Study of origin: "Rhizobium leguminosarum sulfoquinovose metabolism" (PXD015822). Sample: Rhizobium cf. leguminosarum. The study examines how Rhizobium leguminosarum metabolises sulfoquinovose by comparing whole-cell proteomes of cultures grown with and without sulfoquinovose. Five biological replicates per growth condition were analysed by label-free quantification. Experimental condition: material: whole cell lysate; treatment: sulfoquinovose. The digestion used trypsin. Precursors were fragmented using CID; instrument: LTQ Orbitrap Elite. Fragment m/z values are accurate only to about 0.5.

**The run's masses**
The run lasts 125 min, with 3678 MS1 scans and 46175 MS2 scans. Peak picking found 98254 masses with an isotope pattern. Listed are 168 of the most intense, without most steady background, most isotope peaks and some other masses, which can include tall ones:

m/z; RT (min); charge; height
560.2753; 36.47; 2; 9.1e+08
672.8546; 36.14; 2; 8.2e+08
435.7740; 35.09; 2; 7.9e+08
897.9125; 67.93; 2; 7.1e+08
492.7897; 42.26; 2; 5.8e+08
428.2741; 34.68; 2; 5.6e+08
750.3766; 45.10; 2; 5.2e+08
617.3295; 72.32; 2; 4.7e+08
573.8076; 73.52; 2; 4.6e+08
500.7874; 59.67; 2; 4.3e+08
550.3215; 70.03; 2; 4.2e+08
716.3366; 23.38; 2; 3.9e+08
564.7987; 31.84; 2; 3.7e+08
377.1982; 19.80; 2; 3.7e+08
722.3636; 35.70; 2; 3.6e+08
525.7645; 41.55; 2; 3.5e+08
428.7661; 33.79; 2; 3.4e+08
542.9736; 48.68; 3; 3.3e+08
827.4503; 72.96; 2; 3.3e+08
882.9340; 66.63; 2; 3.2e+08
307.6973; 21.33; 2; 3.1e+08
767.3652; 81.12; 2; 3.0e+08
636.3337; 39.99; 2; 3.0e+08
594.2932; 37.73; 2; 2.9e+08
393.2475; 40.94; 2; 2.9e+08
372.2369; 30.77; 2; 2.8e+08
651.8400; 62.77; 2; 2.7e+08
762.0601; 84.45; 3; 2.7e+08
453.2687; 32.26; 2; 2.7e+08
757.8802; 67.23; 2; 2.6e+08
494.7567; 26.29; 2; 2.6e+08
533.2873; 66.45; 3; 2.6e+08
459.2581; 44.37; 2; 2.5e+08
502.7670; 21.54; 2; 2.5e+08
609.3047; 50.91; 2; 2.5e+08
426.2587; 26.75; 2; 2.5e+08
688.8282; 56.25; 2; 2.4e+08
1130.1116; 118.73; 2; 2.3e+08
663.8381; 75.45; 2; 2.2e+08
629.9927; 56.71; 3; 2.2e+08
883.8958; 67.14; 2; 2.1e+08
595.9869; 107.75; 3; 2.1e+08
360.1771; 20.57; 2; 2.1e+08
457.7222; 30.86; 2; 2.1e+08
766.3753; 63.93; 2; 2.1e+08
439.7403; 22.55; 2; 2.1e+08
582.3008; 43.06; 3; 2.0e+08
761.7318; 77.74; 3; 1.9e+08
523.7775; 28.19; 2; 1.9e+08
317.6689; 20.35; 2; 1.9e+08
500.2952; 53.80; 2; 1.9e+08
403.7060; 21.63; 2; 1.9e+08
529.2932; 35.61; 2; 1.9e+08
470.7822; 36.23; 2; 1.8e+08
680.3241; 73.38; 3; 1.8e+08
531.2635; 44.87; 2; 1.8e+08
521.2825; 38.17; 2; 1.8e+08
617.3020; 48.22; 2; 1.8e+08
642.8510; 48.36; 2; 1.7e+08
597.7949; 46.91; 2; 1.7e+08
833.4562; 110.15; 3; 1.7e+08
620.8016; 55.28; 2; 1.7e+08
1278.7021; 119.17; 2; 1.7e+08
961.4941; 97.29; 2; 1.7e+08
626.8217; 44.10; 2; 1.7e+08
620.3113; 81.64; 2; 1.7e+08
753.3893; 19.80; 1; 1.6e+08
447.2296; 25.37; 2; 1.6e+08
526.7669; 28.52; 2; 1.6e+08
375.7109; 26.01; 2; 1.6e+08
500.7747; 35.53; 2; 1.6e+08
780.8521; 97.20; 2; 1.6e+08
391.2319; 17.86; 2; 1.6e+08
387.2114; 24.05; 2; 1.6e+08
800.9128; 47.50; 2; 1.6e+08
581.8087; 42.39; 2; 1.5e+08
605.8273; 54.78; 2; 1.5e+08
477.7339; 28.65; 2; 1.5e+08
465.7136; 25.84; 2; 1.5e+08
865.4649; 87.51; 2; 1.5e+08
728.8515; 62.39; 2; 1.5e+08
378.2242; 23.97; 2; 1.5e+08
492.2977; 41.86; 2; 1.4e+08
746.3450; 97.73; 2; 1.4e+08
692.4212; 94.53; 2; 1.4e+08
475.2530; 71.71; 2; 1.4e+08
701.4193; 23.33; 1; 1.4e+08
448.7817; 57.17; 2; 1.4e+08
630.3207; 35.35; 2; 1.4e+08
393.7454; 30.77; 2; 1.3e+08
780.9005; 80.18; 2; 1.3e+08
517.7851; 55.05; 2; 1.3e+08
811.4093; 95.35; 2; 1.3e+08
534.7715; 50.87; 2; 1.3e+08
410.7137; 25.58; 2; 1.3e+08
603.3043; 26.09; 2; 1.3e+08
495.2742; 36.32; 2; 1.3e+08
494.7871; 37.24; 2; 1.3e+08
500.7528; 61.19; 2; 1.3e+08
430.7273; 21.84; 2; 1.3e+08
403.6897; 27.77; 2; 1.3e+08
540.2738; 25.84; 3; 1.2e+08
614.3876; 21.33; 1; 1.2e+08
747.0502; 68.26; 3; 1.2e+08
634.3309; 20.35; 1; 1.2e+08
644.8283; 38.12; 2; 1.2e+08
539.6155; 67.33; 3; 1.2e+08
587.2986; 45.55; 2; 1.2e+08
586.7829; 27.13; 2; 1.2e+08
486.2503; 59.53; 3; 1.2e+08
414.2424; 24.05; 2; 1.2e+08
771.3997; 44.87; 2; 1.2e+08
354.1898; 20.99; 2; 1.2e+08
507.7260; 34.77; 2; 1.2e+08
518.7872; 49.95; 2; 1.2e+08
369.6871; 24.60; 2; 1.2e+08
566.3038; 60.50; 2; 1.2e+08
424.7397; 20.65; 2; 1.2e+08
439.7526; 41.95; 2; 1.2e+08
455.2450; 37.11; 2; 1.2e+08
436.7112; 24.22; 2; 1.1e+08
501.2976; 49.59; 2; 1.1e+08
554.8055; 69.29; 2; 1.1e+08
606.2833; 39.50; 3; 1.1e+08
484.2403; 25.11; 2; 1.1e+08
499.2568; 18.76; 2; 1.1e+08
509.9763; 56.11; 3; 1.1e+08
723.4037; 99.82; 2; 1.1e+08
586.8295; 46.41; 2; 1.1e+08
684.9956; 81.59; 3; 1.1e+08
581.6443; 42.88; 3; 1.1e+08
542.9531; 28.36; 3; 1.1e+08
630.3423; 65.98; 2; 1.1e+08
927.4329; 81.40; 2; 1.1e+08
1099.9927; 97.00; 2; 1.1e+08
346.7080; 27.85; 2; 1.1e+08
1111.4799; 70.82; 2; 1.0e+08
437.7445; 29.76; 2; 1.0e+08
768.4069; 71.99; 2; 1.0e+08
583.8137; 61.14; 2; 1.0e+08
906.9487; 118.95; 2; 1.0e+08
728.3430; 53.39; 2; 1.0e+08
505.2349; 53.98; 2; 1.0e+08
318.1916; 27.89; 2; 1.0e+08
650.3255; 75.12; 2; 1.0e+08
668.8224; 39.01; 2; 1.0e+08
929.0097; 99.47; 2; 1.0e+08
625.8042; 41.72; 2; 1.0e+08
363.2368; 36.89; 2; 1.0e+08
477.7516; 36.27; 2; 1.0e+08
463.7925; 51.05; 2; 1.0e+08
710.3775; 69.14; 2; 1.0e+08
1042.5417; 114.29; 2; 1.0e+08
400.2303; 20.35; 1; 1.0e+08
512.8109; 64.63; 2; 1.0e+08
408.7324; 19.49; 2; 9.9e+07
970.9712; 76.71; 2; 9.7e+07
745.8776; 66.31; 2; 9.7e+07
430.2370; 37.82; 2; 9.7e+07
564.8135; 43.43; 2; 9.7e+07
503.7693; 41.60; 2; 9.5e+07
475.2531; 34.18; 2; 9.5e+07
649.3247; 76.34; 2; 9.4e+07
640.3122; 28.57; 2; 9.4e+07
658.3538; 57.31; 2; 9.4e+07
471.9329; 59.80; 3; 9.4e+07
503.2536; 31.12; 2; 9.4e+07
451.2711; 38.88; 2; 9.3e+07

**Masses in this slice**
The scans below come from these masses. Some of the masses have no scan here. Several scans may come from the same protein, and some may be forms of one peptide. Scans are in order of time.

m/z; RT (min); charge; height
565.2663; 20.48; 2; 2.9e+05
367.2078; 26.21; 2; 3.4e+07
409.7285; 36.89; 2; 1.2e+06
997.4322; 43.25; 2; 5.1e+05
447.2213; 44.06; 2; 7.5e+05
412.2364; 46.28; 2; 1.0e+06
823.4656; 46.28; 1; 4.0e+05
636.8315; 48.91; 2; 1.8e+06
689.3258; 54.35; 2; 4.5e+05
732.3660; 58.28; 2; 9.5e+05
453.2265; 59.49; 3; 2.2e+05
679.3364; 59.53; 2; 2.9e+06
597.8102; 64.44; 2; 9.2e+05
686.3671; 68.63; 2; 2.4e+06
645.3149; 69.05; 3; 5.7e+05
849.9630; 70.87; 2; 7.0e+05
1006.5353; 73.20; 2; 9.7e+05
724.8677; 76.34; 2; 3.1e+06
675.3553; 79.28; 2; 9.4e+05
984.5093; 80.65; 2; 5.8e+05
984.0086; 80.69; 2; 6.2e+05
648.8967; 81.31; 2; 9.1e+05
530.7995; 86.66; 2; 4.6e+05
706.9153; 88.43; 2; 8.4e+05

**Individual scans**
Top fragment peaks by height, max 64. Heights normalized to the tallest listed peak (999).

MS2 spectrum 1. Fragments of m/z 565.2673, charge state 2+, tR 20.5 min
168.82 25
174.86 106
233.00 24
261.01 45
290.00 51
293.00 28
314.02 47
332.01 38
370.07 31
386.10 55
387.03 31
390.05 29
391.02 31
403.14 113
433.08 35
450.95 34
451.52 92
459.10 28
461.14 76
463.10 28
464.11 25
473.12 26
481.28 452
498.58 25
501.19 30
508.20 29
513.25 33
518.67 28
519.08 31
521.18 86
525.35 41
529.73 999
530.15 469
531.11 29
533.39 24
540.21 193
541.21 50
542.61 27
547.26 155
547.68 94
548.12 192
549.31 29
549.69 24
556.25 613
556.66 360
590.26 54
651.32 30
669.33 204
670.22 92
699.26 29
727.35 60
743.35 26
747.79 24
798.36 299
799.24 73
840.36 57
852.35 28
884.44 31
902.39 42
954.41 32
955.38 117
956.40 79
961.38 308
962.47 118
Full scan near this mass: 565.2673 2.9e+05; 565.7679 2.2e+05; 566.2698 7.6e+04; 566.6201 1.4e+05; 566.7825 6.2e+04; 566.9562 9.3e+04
Sequence: APYEEHIDR - confident, 99%
Protein: Glycosyl transferase (A4U53_31380, A0A179BE80, Rhizobium leguminosarum)
Ions assigned: 314.02 is b3-H2O | 403.14 is y3 | 461.14 is b4 | 481.28 is y7^2 | 529.73 is y8^2 | 540.21 is y4 | 541.21 is y4 M+1 | 556.25 is precursor-H2O^2 | 590.26 is b5 | 651.32 is y5-H2O | 669.33 is y5 | 670.22 is y5 M+1 | 699.26 is a6 | 727.35 is b6 | 798.36 is y6 | 799.24 is y6 M+1 | 840.36 is b7 | 955.38 is b8 | 956.40 is b8 M+1 | 961.38 is y7 | 962.47 is y7 M+1

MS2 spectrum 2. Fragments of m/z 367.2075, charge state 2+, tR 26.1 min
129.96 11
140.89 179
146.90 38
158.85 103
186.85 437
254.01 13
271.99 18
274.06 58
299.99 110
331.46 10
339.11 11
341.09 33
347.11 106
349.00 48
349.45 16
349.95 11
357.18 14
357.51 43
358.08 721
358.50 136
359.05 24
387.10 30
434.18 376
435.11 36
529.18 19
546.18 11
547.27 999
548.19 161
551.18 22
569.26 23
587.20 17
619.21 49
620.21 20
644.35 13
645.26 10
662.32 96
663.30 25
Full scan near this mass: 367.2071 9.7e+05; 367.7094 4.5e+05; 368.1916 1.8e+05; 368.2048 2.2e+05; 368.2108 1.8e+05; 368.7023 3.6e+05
Sequence: ADISSLK - leaning, 65%; ADLSSLK - doubtful, 30%
Mass alone cannot separate the I and L versions.
Protein: a variant or close relative of Glutamate 5-kinase (proB, A0A7Y2R1Q0, Rhizobium laguerreae)
Ions assigned, taking the likeliest candidate: 146.90 is y1 | 158.85 is a2 | 186.85 is b2 | 274.06 is y5^2 | 299.99 is b3 | 347.11 is y3 | 358.08 is precursor-H2O^2 | 387.10 is b4 | 434.18 is y4 | 435.11 is y4 M+1 | 547.27 is y5 | 548.19 is y5 M+1 | 569.26 is b6-H2O | 587.20 is b6 | 662.32 is y6 | 663.30 is y6 M+1

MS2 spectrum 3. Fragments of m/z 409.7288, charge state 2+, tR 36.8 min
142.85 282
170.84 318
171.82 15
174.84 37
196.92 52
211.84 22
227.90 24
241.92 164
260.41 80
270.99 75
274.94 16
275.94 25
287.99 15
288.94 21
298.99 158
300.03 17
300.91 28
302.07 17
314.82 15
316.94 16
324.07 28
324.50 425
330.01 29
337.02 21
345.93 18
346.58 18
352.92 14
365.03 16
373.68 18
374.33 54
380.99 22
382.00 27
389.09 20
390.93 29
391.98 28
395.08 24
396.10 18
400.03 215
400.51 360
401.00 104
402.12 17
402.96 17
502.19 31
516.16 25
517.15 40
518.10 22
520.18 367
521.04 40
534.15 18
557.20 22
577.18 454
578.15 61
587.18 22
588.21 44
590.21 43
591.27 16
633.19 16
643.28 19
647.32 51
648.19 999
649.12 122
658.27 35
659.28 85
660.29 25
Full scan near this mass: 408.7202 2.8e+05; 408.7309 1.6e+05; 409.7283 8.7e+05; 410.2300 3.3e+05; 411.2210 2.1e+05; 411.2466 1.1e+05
Sequence: GLAGPFTR - confident, 99%
Protein: KpsF/GutQ family sugar-phosphate isomerase (HLI17_04290, A0A7Y2R1I7, Rhizobium laguerreae)
Ions assigned: 142.85 is a2 | 170.84 is b2 | 241.92 is b3 | 260.41 is y4^2 | 270.99 is a4 | 275.94 is y2 | 298.99 is b4 | 324.50 is y6^2 | 400.51 is precursor-H2O^2 | 502.19 is y4-H2O | 520.18 is y4 | 521.04 is y4 M+1 | 577.18 is y5 | 578.15 is y5 M+1 | 648.19 is y6 | 649.12 is y6 M+1

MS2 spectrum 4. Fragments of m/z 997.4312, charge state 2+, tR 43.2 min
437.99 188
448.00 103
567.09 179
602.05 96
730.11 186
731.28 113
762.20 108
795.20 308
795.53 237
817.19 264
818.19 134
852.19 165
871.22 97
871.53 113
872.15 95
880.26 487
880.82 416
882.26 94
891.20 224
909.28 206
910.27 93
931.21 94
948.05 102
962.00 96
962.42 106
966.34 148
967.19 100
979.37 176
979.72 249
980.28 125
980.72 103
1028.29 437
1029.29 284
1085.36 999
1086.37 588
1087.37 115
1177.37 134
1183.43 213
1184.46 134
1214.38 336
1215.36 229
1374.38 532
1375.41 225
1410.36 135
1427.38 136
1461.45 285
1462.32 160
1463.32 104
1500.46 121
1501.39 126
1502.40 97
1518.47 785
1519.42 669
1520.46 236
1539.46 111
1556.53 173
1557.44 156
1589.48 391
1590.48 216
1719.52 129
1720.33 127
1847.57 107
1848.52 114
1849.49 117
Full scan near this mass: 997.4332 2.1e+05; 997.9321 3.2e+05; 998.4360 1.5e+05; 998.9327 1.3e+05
Sequence: AYGLAGSC(+57.02)EGPNSYEYQK - confident, 99%
Protein: Glycosyl transferase (A4U53_31380, A0A179BE80, Rhizobium leguminosarum)
Ions assigned: 437.99 is y3 | 448.00 is a5 | 567.09 is y4 | 602.05 is b7-H2O | 730.11 is y5 | 762.20 is b8-H2O | 795.20 is y14^2 | 817.19 is y6 | 818.19 is y6 M+1 | 880.26 is y16^2 | 891.20 is b9-H2O | 909.28 is b9 | 910.27 is b9 M+1 | 931.21 is y7 | 962.00 is y17^2 | 966.34 is b10 | 967.19 is b10 M+1 | 1028.29 is y8 | 1029.29 is y8 M+1 | 1085.36 is y9 | 1086.37 is y9 M+1 | 1177.37 is b12 | 1214.38 is y10 | 1215.36 is y10 M+1 | 1374.38 is y11 | 1375.41 is y11 M+1 | 1410.36 is b14-NH3 | 1427.38 is b14 | 1461.45 is y12 | 1462.32 is y12 M+1 | 1500.46 is y13-H2O | 1501.39 is y13-NH3 | 1502.40 is y13-NH3 M+1 | 1518.47 is y13 | 1519.42 is y13 M+1 | 1539.46 is b15-NH3 | 1556.53 is b15 | 1557.44 is b15 M+1 | 1589.48 is y14 | 1590.48 is y14 M+1 | 1719.52 is b16 | 1720.33 is b16 M+1 | 1847.57 is b17 | 1848.52 is b17 M+1

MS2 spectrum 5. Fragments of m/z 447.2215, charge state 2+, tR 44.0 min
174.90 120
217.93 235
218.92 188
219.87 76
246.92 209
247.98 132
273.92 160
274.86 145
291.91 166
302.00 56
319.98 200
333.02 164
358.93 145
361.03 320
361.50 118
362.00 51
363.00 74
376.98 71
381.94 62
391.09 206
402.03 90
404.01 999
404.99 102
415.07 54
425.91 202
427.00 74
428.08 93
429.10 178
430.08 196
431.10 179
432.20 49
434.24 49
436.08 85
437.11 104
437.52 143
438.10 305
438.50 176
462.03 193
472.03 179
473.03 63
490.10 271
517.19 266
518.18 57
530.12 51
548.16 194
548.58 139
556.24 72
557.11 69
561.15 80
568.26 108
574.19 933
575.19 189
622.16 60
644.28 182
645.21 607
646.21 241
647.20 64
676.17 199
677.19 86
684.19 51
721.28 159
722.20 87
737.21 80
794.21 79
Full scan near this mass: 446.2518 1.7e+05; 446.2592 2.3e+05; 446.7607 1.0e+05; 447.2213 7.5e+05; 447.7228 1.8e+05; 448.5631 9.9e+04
Sequence: N(+0.98)GFGIADAK - confident, 98%
Protein: S24 family peptidase (A4A59_003960, A0ACD5F6P5, Rhizobium leguminosarum)
Ions assigned: 217.93 is y2 | 302.00 is b3-H2O | 319.98 is b3 | 333.02 is y3 | 358.93 is b4-H2O | 361.03 is y7^2 | 376.98 is b4 | 404.01 is y4 | 404.99 is y4 M+1 | 438.10 is precursor-H2O^2 | 472.03 is b5-H2O | 490.10 is b5 | 517.19 is y5 | 518.18 is y5 M+1 | 556.24 is y6-H2O | 561.15 is b6 | 574.19 is y6 | 575.19 is y6 M+1 | 676.17 is b7 | 677.19 is b7 M+1 | 721.28 is y7 | 722.20 is y7 M+1

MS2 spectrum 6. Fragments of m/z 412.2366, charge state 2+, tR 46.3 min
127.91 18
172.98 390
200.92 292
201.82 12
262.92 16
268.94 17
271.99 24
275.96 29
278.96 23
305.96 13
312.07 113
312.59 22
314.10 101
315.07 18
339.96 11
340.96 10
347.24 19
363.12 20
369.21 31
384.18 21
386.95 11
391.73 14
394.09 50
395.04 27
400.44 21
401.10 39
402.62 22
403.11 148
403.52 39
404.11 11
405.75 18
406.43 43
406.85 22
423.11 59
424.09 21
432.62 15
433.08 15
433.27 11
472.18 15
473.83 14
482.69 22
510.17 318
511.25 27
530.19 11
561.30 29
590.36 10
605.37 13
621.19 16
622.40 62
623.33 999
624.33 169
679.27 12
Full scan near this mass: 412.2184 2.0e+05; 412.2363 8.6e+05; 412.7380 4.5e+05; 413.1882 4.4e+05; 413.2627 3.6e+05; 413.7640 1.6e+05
Sequence: SIISFTR - confident, 99%
Protein: KpsF/GutQ family sugar-phosphate isomerase (HLI17_04290, A0A7Y2R1I7, Rhizobium laguerreae)
Ions assigned: 172.98 is a2 | 200.92 is b2 | 275.96 is y2 | 312.07 is y5^2 | 314.10 is b3 | 401.10 is b4 | 403.11 is precursor-H2O^2 | 423.11 is y3 | 424.09 is y3 M+1 | 510.17 is y4 | 511.25 is y4 M+1 | 623.33 is y5 | 624.33 is y5 M+1

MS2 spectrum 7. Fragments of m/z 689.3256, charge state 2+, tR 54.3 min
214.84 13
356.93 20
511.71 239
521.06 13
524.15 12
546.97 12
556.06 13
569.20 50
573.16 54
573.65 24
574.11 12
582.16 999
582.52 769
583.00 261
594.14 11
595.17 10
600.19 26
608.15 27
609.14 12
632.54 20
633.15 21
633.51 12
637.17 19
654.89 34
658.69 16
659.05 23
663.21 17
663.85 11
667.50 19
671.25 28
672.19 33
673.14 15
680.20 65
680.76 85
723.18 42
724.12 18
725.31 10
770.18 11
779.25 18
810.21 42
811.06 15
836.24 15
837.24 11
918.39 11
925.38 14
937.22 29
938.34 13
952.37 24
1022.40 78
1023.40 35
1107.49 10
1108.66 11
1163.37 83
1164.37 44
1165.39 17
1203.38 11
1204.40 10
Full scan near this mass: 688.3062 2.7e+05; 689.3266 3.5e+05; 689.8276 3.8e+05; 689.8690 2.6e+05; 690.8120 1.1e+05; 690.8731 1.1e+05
Sequence: ITPETIDSWC(+57.02)R - confident, 99%
Protein: Glycosyl transferase (A4U53_31380, A0A179BE80, Rhizobium leguminosarum)
Ions assigned: 573.16 is y9-H2O^2 | 582.16 is y9^2 | 608.15 is y4 | 609.14 is y4 M+1 | 633.15 is y10^2 | 680.20 is precursor-H2O^2 | 723.18 is y5 | 724.12 is y5 M+1 | 937.22 is y7 | 938.34 is y7 M+1 | 1163.37 is y9 | 1164.37 is y9 M+1

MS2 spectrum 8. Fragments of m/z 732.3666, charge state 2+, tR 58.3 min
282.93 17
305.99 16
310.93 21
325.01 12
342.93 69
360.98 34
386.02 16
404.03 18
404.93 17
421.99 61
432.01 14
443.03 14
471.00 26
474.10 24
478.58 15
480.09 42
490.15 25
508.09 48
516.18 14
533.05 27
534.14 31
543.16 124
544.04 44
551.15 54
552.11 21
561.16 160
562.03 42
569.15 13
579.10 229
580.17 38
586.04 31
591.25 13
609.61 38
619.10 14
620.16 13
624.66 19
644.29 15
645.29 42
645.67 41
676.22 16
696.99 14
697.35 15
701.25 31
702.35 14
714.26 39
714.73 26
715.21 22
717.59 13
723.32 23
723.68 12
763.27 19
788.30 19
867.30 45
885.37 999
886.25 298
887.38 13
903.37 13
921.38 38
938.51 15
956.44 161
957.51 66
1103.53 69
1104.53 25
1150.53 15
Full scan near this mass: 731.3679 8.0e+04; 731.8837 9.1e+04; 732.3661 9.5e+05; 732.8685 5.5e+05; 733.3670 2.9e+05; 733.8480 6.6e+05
Sequence: SSWFAPSGTPVTAR - confident, 99%
Protein: Glutamate 5-kinase (proB, A0A7Y2R1Q0, Rhizobium laguerreae)
Ions assigned: 342.93 is b3-H2O | 360.98 is b3 | 480.09 is a4 | 490.15 is b4-H2O | 508.09 is b4 | 543.16 is y5 | 544.04 is y5 M+1 | 551.15 is a5 | 561.16 is b5-H2O | 562.03 is b5-H2O M+1 | 579.10 is b5 | 580.17 is b5 M+1 | 644.29 is y6 | 645.29 is y12^2 | 701.25 is y7 | 702.35 is y7 M+1 | 723.32 is precursor-H2O^2 | 763.27 is b7 | 867.30 is y9-H2O | 885.37 is y9 | 886.25 is y9 M+1 | 921.38 is b9 | 956.44 is y10 | 957.51 is y10 M+1 | 1103.53 is y11 | 1104.53 is y11 M+1

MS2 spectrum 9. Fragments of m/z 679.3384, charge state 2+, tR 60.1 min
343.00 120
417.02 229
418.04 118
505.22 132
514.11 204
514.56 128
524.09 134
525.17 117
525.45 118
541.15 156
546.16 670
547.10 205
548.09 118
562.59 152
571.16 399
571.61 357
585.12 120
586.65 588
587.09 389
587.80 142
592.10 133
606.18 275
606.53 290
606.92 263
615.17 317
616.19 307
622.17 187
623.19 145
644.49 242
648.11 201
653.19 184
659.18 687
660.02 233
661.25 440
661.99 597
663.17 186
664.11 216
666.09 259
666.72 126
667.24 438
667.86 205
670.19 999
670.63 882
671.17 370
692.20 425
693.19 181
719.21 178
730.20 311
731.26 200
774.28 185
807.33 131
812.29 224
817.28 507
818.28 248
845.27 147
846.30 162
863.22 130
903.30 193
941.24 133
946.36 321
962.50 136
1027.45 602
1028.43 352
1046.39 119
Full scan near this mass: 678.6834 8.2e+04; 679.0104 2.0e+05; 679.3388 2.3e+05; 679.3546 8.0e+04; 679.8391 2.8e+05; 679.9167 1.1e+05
Sequence: TDNPLSAIENGAR - confident, 99%
Protein: Glutamate 5-kinase (proB, A0A7Y2R1Q0, Rhizobium laguerreae)
Ions assigned: 417.02 is y4 | 524.09 is b5-NH3 | 541.15 is b5 | 546.16 is y5 | 547.10 is y5 M+1 | 571.16 is y11^2 | 659.18 is y6 | 660.02 is y6 M+1 | 670.19 is precursor-H2O^2 | 730.20 is y7 | 812.29 is b8 | 817.28 is y8 | 818.28 is y8 M+1 | 1027.45 is y10 | 1028.43 is y10 M+1

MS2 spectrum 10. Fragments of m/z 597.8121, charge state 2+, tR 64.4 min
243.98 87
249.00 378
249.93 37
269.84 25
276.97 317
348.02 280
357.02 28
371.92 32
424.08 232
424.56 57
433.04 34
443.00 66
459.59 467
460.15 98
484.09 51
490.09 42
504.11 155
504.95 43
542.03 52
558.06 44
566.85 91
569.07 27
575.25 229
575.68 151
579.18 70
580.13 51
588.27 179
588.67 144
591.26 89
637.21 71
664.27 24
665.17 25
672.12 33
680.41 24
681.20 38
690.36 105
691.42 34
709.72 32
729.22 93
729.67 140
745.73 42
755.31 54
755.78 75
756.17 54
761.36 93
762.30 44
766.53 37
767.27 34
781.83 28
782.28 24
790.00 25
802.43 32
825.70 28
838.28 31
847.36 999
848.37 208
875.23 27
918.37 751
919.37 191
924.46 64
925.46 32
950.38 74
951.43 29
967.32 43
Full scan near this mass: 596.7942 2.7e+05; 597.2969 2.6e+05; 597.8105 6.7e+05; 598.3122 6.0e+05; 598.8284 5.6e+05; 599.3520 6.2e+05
Sequence: no peptide assigned

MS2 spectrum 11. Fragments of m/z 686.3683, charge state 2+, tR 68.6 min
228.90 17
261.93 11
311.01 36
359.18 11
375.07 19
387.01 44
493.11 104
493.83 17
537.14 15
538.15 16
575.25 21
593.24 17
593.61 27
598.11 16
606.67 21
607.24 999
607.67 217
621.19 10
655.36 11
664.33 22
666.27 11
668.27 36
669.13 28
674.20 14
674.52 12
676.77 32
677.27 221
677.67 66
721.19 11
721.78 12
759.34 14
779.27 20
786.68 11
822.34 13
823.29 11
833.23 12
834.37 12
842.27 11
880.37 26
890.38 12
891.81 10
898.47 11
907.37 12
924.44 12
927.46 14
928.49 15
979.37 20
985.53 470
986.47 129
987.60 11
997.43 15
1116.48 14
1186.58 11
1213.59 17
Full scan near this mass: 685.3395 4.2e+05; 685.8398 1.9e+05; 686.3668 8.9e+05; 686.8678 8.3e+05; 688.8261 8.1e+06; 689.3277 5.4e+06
Sequence: GTPMPEAITVLSR - confident, 99%
Protein: KpsF/GutQ family sugar-phosphate isomerase (HLI17_04290, A0A7Y2R1I7, Rhizobium laguerreae)
Ions assigned: 387.01 is b4 | 493.11 is y9^2 | 575.25 is y5 | 607.24 is y11^2 | 677.27 is precursor-H2O^2 | 880.37 is b9-H2O | 985.53 is y9 | 986.47 is y9 M+1

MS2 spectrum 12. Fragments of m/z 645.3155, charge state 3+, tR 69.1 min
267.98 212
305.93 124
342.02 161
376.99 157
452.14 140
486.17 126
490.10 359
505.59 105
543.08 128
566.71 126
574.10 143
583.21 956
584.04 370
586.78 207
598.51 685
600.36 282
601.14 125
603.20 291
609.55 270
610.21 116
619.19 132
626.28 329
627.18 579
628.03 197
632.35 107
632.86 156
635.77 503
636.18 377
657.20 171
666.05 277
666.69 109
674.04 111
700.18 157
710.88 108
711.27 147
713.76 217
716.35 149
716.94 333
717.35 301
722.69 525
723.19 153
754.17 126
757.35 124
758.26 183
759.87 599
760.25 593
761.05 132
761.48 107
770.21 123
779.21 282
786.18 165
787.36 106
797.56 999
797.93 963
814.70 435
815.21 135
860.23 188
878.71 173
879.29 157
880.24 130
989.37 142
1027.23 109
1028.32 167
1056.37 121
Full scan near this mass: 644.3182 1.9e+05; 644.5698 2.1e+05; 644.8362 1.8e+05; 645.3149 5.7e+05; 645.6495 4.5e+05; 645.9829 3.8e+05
Sequence: LHYETGSEDDALLIAMR - confident, 99%
Protein: Glycosyl transferase (A4U53_31380, A0A179BE80, Rhizobium leguminosarum)
Ions assigned: 305.93 is y2 | 376.99 is y3 | 490.10 is y4 | 543.08 is b4 | 574.10 is b10^2 or y10^2 | 603.20 is y5 | 609.55 is b11^2 | 666.05 is b12^2 | 716.35 is y6 | 722.69 is b13^2 | 779.21 is b14^2 | 814.70 is b15^2

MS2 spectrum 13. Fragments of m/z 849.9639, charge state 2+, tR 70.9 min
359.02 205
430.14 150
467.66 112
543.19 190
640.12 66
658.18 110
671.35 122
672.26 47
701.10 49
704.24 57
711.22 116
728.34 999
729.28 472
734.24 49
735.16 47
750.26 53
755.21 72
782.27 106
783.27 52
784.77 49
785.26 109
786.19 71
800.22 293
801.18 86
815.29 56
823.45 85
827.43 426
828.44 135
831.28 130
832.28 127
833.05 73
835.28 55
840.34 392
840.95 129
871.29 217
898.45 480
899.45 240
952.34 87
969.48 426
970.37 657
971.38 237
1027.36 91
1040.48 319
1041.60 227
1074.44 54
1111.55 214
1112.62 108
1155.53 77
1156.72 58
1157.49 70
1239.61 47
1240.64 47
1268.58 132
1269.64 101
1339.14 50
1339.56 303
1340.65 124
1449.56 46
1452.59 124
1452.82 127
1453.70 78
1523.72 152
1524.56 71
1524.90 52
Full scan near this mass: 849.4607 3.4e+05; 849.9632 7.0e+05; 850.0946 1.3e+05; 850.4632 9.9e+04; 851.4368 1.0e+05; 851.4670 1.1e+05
Sequence: LEESQAAAAVGQIALAR isolated at M+1 - confident, 99%
Protein: Glutamate 5-kinase (proB, A0A7Y2R1Q0, Rhizobium laguerreae)
Ions assigned: 359.02 is y3 | 430.14 is y4 | 543.19 is y5 | 640.12 is b6-H2O | 658.18 is b6 | 671.35 is y6 | 672.26 is y6 M+1 | 701.10 is a7 | 711.22 is b7-H2O | 728.34 is y7 | 782.27 is b8-H2O | 800.22 is b8 | 801.18 is b8 M+1 | 827.43 is y8 | 828.44 is y8 M+1 | 840.34 is precursor-H2O^2 | 871.29 is b9 | 898.45 is y9 | 899.45 is y9 M+1 | 952.34 is b10-H2O | 969.48 is y10 | 970.37 is b10 | 971.38 is b10 M+1 | 1027.36 is b11 | 1040.48 is y11 | 1041.60 is y11 M+1 | 1111.55 is y12 | 1112.62 is y12 M+1 | 1155.53 is b12 | 1156.72 is b12 M+1 | 1239.61 is y13 | 1240.64 is a13 | 1268.58 is b13 | 1269.64 is b13 M+1 | 1339.56 is b14 | 1340.65 is b14 M+1 | 1452.59 is b15 | 1523.72 is b16 | 1524.56 is b16 M+1

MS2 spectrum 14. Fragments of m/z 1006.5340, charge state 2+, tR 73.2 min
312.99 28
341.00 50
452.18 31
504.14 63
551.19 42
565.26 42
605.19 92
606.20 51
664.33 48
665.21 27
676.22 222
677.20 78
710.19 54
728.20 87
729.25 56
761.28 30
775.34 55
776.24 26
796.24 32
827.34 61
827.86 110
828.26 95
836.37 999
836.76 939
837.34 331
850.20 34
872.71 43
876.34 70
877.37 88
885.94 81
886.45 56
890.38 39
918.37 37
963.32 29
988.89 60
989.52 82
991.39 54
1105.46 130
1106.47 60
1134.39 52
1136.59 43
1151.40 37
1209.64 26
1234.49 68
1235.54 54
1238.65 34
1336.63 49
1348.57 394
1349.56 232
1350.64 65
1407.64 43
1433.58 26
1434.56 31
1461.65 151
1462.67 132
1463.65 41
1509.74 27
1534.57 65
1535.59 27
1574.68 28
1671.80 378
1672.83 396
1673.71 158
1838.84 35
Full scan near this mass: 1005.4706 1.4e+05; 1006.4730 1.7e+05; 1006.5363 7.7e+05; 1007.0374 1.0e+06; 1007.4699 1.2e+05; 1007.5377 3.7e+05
Sequence: IGAVPIINENDTVATSEIR - confident, 99%
Protein: Glutamate 5-kinase (proB, A0A7Y2R1Q0, Rhizobium laguerreae)
Ions assigned: 341.00 is b4 | 504.14 is y4 | 551.19 is b6 | 605.19 is y5 | 664.33 is b7 | 665.21 is b7 M+1 | 676.22 is y6 | 677.20 is y6 M+1 | 761.28 is b8-NH3 | 775.34 is y7 | 776.24 is y7 M+1 | 827.34 is y15-H2O^2 | 836.37 is y15^2 | 876.34 is y8 | 877.37 is y16-H2O^2 or y16-NH3^2 | 885.94 is y16^2 | 890.38 is b9-NH3 | 991.39 is y9 | 1105.46 is y10 | 1106.47 is y10 M+1 | 1136.59 is b11 | 1209.64 is a12 | 1234.49 is y11 | 1235.54 is y11 M+1 | 1336.63 is b13 | 1348.57 is y12 | 1349.56 is y12 M+1 | 1407.64 is b14 | 1461.65 is y13 | 1462.67 is y13 M+1 | 1574.68 is y14 | 1671.80 is y15 | 1672.83 is y15 M+1

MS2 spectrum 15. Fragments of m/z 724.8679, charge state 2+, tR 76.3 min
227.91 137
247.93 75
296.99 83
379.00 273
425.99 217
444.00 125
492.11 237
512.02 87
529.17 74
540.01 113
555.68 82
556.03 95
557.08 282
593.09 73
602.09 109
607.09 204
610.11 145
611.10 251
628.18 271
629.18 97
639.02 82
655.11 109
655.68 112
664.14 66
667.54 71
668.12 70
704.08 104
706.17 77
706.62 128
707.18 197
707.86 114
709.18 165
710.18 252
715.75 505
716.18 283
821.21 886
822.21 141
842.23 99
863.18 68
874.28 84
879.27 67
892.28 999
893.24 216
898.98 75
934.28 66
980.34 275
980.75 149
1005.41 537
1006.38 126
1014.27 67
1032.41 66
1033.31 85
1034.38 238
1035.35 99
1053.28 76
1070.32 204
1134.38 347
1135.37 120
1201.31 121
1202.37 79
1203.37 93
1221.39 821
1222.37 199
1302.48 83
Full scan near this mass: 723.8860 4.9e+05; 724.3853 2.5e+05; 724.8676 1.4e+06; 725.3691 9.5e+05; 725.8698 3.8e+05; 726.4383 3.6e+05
Sequence: NLSELAVDDIMTK - confident, 99%
Protein: KpsF/GutQ family sugar-phosphate isomerase (HLI17_04290, A0A7Y2R1I7, Rhizobium laguerreae)
Ions assigned: 227.91 is b2 | 247.93 is y2 | 296.99 is b3-H2O | 379.00 is y3 | 425.99 is b4-H2O | 444.00 is b4 | 492.11 is y4 | 529.17 is a5 | 540.01 is b5-NH3 | 557.08 is b5 | 607.09 is y5 | 610.11 is b6-H2O | 611.10 is b6-NH3 or y11^2 | 628.18 is b6 | 629.18 is b6 M+1 | 667.54 is y12^2 | 709.18 is b7-H2O | 710.18 is b7-NH3 | 715.75 is precursor-H2O^2 | 821.21 is y7 | 822.21 is y7 M+1 | 842.23 is b8 | 874.28 is y8-H2O | 892.28 is y8 | 893.24 is y8 M+1 | 1005.41 is y9 | 1006.38 is y9 M+1 | 1053.28 is b10-NH3 | 1070.32 is b10 | 1134.38 is y10 | 1135.37 is y10 M+1 | 1201.31 is b11 | 1202.37 is b11 M+1 | 1203.37 is y11-H2O | 1221.39 is y11 | 1222.37 is y11 M+1 | 1302.48 is b12

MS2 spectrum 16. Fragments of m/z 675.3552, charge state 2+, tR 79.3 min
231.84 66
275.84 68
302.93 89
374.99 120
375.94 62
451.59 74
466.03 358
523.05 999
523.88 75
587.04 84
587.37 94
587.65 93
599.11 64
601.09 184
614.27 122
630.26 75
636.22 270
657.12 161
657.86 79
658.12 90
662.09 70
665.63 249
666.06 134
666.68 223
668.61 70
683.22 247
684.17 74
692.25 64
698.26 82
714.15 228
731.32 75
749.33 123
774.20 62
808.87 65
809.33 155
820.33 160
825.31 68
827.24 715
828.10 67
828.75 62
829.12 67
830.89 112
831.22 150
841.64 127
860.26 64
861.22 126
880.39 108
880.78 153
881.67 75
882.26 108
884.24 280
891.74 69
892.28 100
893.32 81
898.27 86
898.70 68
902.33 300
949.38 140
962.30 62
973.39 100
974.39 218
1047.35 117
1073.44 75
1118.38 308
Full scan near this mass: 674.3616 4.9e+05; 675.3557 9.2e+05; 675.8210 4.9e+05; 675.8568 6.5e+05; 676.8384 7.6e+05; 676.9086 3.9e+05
Sequence: SAEIEAILGYAGR - confident, 99%
Protein: Glutamate 5-kinase (proB, A0A7Y2R1Q0, Rhizobium laguerreae)
Ions assigned: 231.84 is y2 | 302.93 is y3 | 374.99 is y7^2 | 466.03 is y4 | 523.05 is y5 | 523.88 is y5 M+1 | 601.09 is b6 | 636.22 is y6 | 666.06 is precursor-H2O^2 | 714.15 is b7 | 731.32 is y7-H2O | 749.33 is y7 | 809.33 is b8-H2O | 820.33 is y8 | 827.24 is b8 | 828.10 is b8 M+1 | 884.24 is b9 | 949.38 is y9 | 1047.35 is b10 | 1118.38 is b11

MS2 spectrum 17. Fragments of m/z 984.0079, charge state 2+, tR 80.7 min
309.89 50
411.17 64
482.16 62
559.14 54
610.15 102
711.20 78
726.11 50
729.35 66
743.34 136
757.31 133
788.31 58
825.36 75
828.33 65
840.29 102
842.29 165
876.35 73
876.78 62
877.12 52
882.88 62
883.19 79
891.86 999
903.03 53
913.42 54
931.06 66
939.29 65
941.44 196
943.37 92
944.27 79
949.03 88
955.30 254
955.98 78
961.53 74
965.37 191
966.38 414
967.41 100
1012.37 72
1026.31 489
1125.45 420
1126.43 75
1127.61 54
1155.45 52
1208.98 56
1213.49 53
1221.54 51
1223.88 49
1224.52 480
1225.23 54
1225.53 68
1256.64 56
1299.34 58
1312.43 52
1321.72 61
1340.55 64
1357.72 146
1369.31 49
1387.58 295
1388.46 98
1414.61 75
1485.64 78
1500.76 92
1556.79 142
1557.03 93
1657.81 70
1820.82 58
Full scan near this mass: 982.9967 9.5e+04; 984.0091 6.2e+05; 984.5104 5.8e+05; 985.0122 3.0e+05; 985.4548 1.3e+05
Sequence: LAPNALYVVADETGAATYK - confident, 99%
Protein: S24 family peptidase (A4A59_003960, A0ACD5F6P5, Rhizobium leguminosarum)
Ions assigned: 411.17 is y3 | 482.16 is y4 | 610.15 is y6 | 711.20 is y7 | 743.34 is b7 | 825.36 is b8-NH3 | 840.29 is y8 | 842.29 is b8 | 882.88 is y17-H2O^2 | 891.86 is y17^2 | 913.42 is a9 | 941.44 is b9 | 955.30 is y9 | 1012.37 is b10 | 1026.31 is y10 | 1125.45 is y11 | 1126.43 is y11 M+1 | 1224.52 is y12 | 1256.64 is b12 | 1340.55 is b13-NH3 | 1357.72 is b13 | 1387.58 is y13 | 1388.46 is y13 M+1 | 1414.61 is b14 | 1485.64 is b15 | 1500.76 is y14 | 1556.79 is b16 | 1657.81 is b17 | 1820.82 is b18

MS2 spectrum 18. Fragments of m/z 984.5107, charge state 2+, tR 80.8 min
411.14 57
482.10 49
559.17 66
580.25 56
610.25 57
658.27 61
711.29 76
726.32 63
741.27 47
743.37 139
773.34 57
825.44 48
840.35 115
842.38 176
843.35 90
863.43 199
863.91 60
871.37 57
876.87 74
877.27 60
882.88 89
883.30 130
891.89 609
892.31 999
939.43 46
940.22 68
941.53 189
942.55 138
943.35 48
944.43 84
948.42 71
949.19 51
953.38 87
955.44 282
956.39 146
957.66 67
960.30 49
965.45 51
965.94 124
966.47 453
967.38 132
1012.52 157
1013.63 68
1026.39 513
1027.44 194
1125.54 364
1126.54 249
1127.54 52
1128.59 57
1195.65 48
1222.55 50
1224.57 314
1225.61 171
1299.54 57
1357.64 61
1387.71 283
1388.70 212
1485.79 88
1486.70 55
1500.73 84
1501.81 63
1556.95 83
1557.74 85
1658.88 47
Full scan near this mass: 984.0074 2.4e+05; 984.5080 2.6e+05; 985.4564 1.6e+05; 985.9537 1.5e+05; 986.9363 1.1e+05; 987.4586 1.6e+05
Sequence: LAPNALYVVADETGAATYK isolated at M+1 - confident, 99%
Protein: S24 family peptidase (A4A59_003960, A0ACD5F6P5, Rhizobium leguminosarum)
Ions assigned: 411.14 is y3 | 482.10 is y4 | 580.25 is b6 | 610.25 is y6 | 711.29 is y7 | 726.32 is b7-NH3 | 743.37 is b7 | 825.44 is b8-NH3 | 840.35 is y8 | 842.38 is b8 | 843.35 is b8 M+1 | 882.88 is y17-H2O^2 | 892.31 is y17^2 | 941.53 is b9 | 942.55 is b9 M+1 | 955.44 is y9 | 956.39 is y9 M+1 | 1012.52 is b10 | 1013.63 is b10 M+1 | 1026.39 is y10 | 1027.44 is y10 M+1 | 1125.54 is y11 | 1126.54 is y11 M+1 | 1127.54 is b11 | 1224.57 is y12 | 1225.61 is y12 M+1 | 1357.64 is b13 | 1387.71 is y13 | 1388.70 is y13 M+1 | 1485.79 is b15 | 1486.70 is b15 M+1 | 1500.73 is y14 | 1501.81 is y14 M+1

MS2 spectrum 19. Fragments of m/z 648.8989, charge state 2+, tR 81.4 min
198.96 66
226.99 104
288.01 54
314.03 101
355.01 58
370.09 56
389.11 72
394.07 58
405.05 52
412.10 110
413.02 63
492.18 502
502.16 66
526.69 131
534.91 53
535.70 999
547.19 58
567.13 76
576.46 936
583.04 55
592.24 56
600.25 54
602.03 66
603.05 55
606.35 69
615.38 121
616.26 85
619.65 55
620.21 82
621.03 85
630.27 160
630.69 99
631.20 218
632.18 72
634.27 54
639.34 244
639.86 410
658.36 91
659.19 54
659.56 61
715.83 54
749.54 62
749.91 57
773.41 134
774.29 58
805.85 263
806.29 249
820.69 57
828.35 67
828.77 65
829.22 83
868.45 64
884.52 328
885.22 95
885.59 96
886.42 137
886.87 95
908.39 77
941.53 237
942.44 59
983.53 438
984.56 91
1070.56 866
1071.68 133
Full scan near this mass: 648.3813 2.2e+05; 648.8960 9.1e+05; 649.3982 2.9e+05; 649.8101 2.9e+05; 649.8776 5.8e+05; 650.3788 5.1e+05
Sequence: IISPIDGVILTR - confident, 99%
Protein: Efflux transporter periplasmic adaptor subunit (A4A59_24065, A0A154IFD7, Rhizobium leguminosarum)
Ions assigned: 226.99 is b2 | 314.03 is b3 | 389.11 is y3 | 492.18 is y9^2 | 502.16 is y4 | 535.70 is y10^2 | 639.34 is b6 | 639.86 is precursor-H2O^2 | 658.36 is y6 | 773.41 is y7 | 774.29 is y7 M+1 | 868.45 is y8-H2O | 886.42 is y8 | 908.39 is b9 | 983.53 is y9 | 984.56 is y9 M+1 | 1070.56 is y10 | 1071.68 is y10 M+1

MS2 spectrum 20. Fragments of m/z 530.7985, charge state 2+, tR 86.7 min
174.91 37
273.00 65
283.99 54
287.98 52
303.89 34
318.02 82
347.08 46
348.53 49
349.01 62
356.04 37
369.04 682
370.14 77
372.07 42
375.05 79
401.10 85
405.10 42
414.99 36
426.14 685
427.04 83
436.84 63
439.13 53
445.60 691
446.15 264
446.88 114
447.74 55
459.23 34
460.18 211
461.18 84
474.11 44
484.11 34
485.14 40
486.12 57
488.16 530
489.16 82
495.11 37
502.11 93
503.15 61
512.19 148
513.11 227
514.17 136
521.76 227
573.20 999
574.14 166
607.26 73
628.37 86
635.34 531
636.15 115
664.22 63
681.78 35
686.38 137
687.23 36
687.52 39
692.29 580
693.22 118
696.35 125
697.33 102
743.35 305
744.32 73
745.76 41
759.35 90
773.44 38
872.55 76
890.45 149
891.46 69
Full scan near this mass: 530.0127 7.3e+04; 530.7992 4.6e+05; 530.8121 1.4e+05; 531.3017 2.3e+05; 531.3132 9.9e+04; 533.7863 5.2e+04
Sequence: GIFGIFGPPR - tentative, 50%; GIFGLFGPPR - tentative, 50%
Mass alone cannot separate the I and L versions.
Protein: Efflux transporter periplasmic adaptor subunit (A4A59_24065, A0A154IFD7, Rhizobium leguminosarum)
Ions assigned, taking the likeliest candidate: 174.91 is y1 | 318.02 is b3 | 347.08 is a4 | 369.04 is y3 | 370.14 is y3 M+1 | 375.05 is b4 | 426.14 is y4 | 427.04 is y4 M+1 | 445.60 is y8^2 | 460.18 is a5 | 488.16 is b5 | 489.16 is b5 M+1 | 521.76 is precursor-H2O^2 | 573.20 is y5 | 574.14 is y5 M+1 | 607.26 is a6 | 635.34 is b6 | 636.15 is b6 M+1 | 686.38 is y6 | 687.23 is y6 M+1 | 692.29 is b7 | 693.22 is b7 M+1 | 743.35 is y7 | 744.32 is y7 M+1 | 890.45 is y8 | 891.46 is y8 M+1

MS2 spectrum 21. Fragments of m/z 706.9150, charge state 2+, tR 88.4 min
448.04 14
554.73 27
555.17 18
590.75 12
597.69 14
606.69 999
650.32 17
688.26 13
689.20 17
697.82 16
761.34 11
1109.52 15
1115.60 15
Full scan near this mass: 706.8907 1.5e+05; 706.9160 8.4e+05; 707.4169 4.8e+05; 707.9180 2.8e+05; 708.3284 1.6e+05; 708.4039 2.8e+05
Sequence: ISPPGSIIFVNLR - fairly confident, 90%
Protein: S24 family peptidase (A4A59_003960, A0ACD5F6P5, Rhizobium leguminosarum)
Ions assigned: 606.69 is y11^2

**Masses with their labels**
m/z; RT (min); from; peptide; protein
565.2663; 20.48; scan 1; APYEEHIDR; Glycosyl transferase (A0A179BE80)
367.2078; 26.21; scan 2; ADISSLK (I or L uncertain); a variant or close relative of proB
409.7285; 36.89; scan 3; GLAGPFTR; KpsF/GutQ family sugar-phosphate isomerase (A0A7Y2R1I7)
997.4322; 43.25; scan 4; AYGLAGSC(+57.02)EGPNSYEYQK; Glycosyl transferase (A0A179BE80)
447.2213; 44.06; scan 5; N(+0.98)GFGIADAK; S24 family peptidase (A0ACD5F6P5)
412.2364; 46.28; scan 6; SIISFTR; KpsF/GutQ family sugar-phosphate isomerase (A0A7Y2R1I7)
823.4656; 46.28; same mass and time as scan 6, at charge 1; SIISFTR; KpsF/GutQ family sugar-phosphate isomerase (A0A7Y2R1I7)
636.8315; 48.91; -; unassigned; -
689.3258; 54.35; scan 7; ITPETIDSWC(+57.02)R; Glycosyl transferase (A0A179BE80)
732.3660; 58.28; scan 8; SSWFAPSGTPVTAR; proB
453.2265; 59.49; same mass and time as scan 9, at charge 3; TDNPLSAIENGAR; proB
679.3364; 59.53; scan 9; TDNPLSAIENGAR; proB
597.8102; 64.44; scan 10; unassigned; -
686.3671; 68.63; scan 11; GTPMPEAITVLSR; KpsF/GutQ family sugar-phosphate isomerase (A0A7Y2R1I7)
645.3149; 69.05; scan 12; LHYETGSEDDALLIAMR; Glycosyl transferase (A0A179BE80)
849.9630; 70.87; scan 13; LEESQAAAAVGQIALAR isolated at M+1; proB
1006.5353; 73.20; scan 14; IGAVPIINENDTVATSEIR; proB
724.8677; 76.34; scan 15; NLSELAVDDIMTK; KpsF/GutQ family sugar-phosphate isomerase (A0A7Y2R1I7)
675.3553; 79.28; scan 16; SAEIEAILGYAGR; proB
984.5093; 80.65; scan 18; LAPNALYVVADETGAATYK isolated at M+1; S24 family peptidase (A0ACD5F6P5)
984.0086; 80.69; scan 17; LAPNALYVVADETGAATYK; S24 family peptidase (A0ACD5F6P5)
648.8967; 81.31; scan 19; IISPIDGVILTR; Efflux transporter periplasmic adaptor subunit (A0A154IFD7)
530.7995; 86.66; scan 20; GIFGIFGPPR (I or L uncertain); Efflux transporter periplasmic adaptor subunit (A0A154IFD7)
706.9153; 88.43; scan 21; ISPPGSIIFVNLR; S24 family peptidase (A0ACD5F6P5)

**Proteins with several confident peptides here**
- Scans 1, 4, 7 and 12: 4 peptides of Glycosyl transferase (A4U53_31380, A0A179BE80, Rhizobium leguminosarum). These scans cover residues 58-75, 80-96, 440-450 and 493-501 of its 638 residues.
- Scans 2, 8, 9, 13, 14 and 16: 6 peptides of Glutamate 5-kinase (proB, A0A7Y2R1Q0, Rhizobium laguerreae) or of its close relatives.
- Scans 3, 6, 11 and 15: 4 peptides of KpsF/GutQ family sugar-phosphate isomerase (HLI17_04290, A0A7Y2R1I7, Rhizobium laguerreae). These scans cover residues 38-45, 119-125, 226-238 and 269-281 of its 331 residues.
- Scans 5, 17, 18 and 21: 3 peptides of S24 family peptidase (A4A59_003960, A0ACD5F6P5, Rhizobium leguminosarum). These scans cover residues 51-59, 141-153 and 157-175 of its 215 residues.
- Scans 19 and 20: 2 peptides of Efflux transporter periplasmic adaptor subunit (A4A59_24065, A0A154IFD7, Rhizobium leguminosarum). These scans cover residues 217-228 and 359-368 of its 430 residues.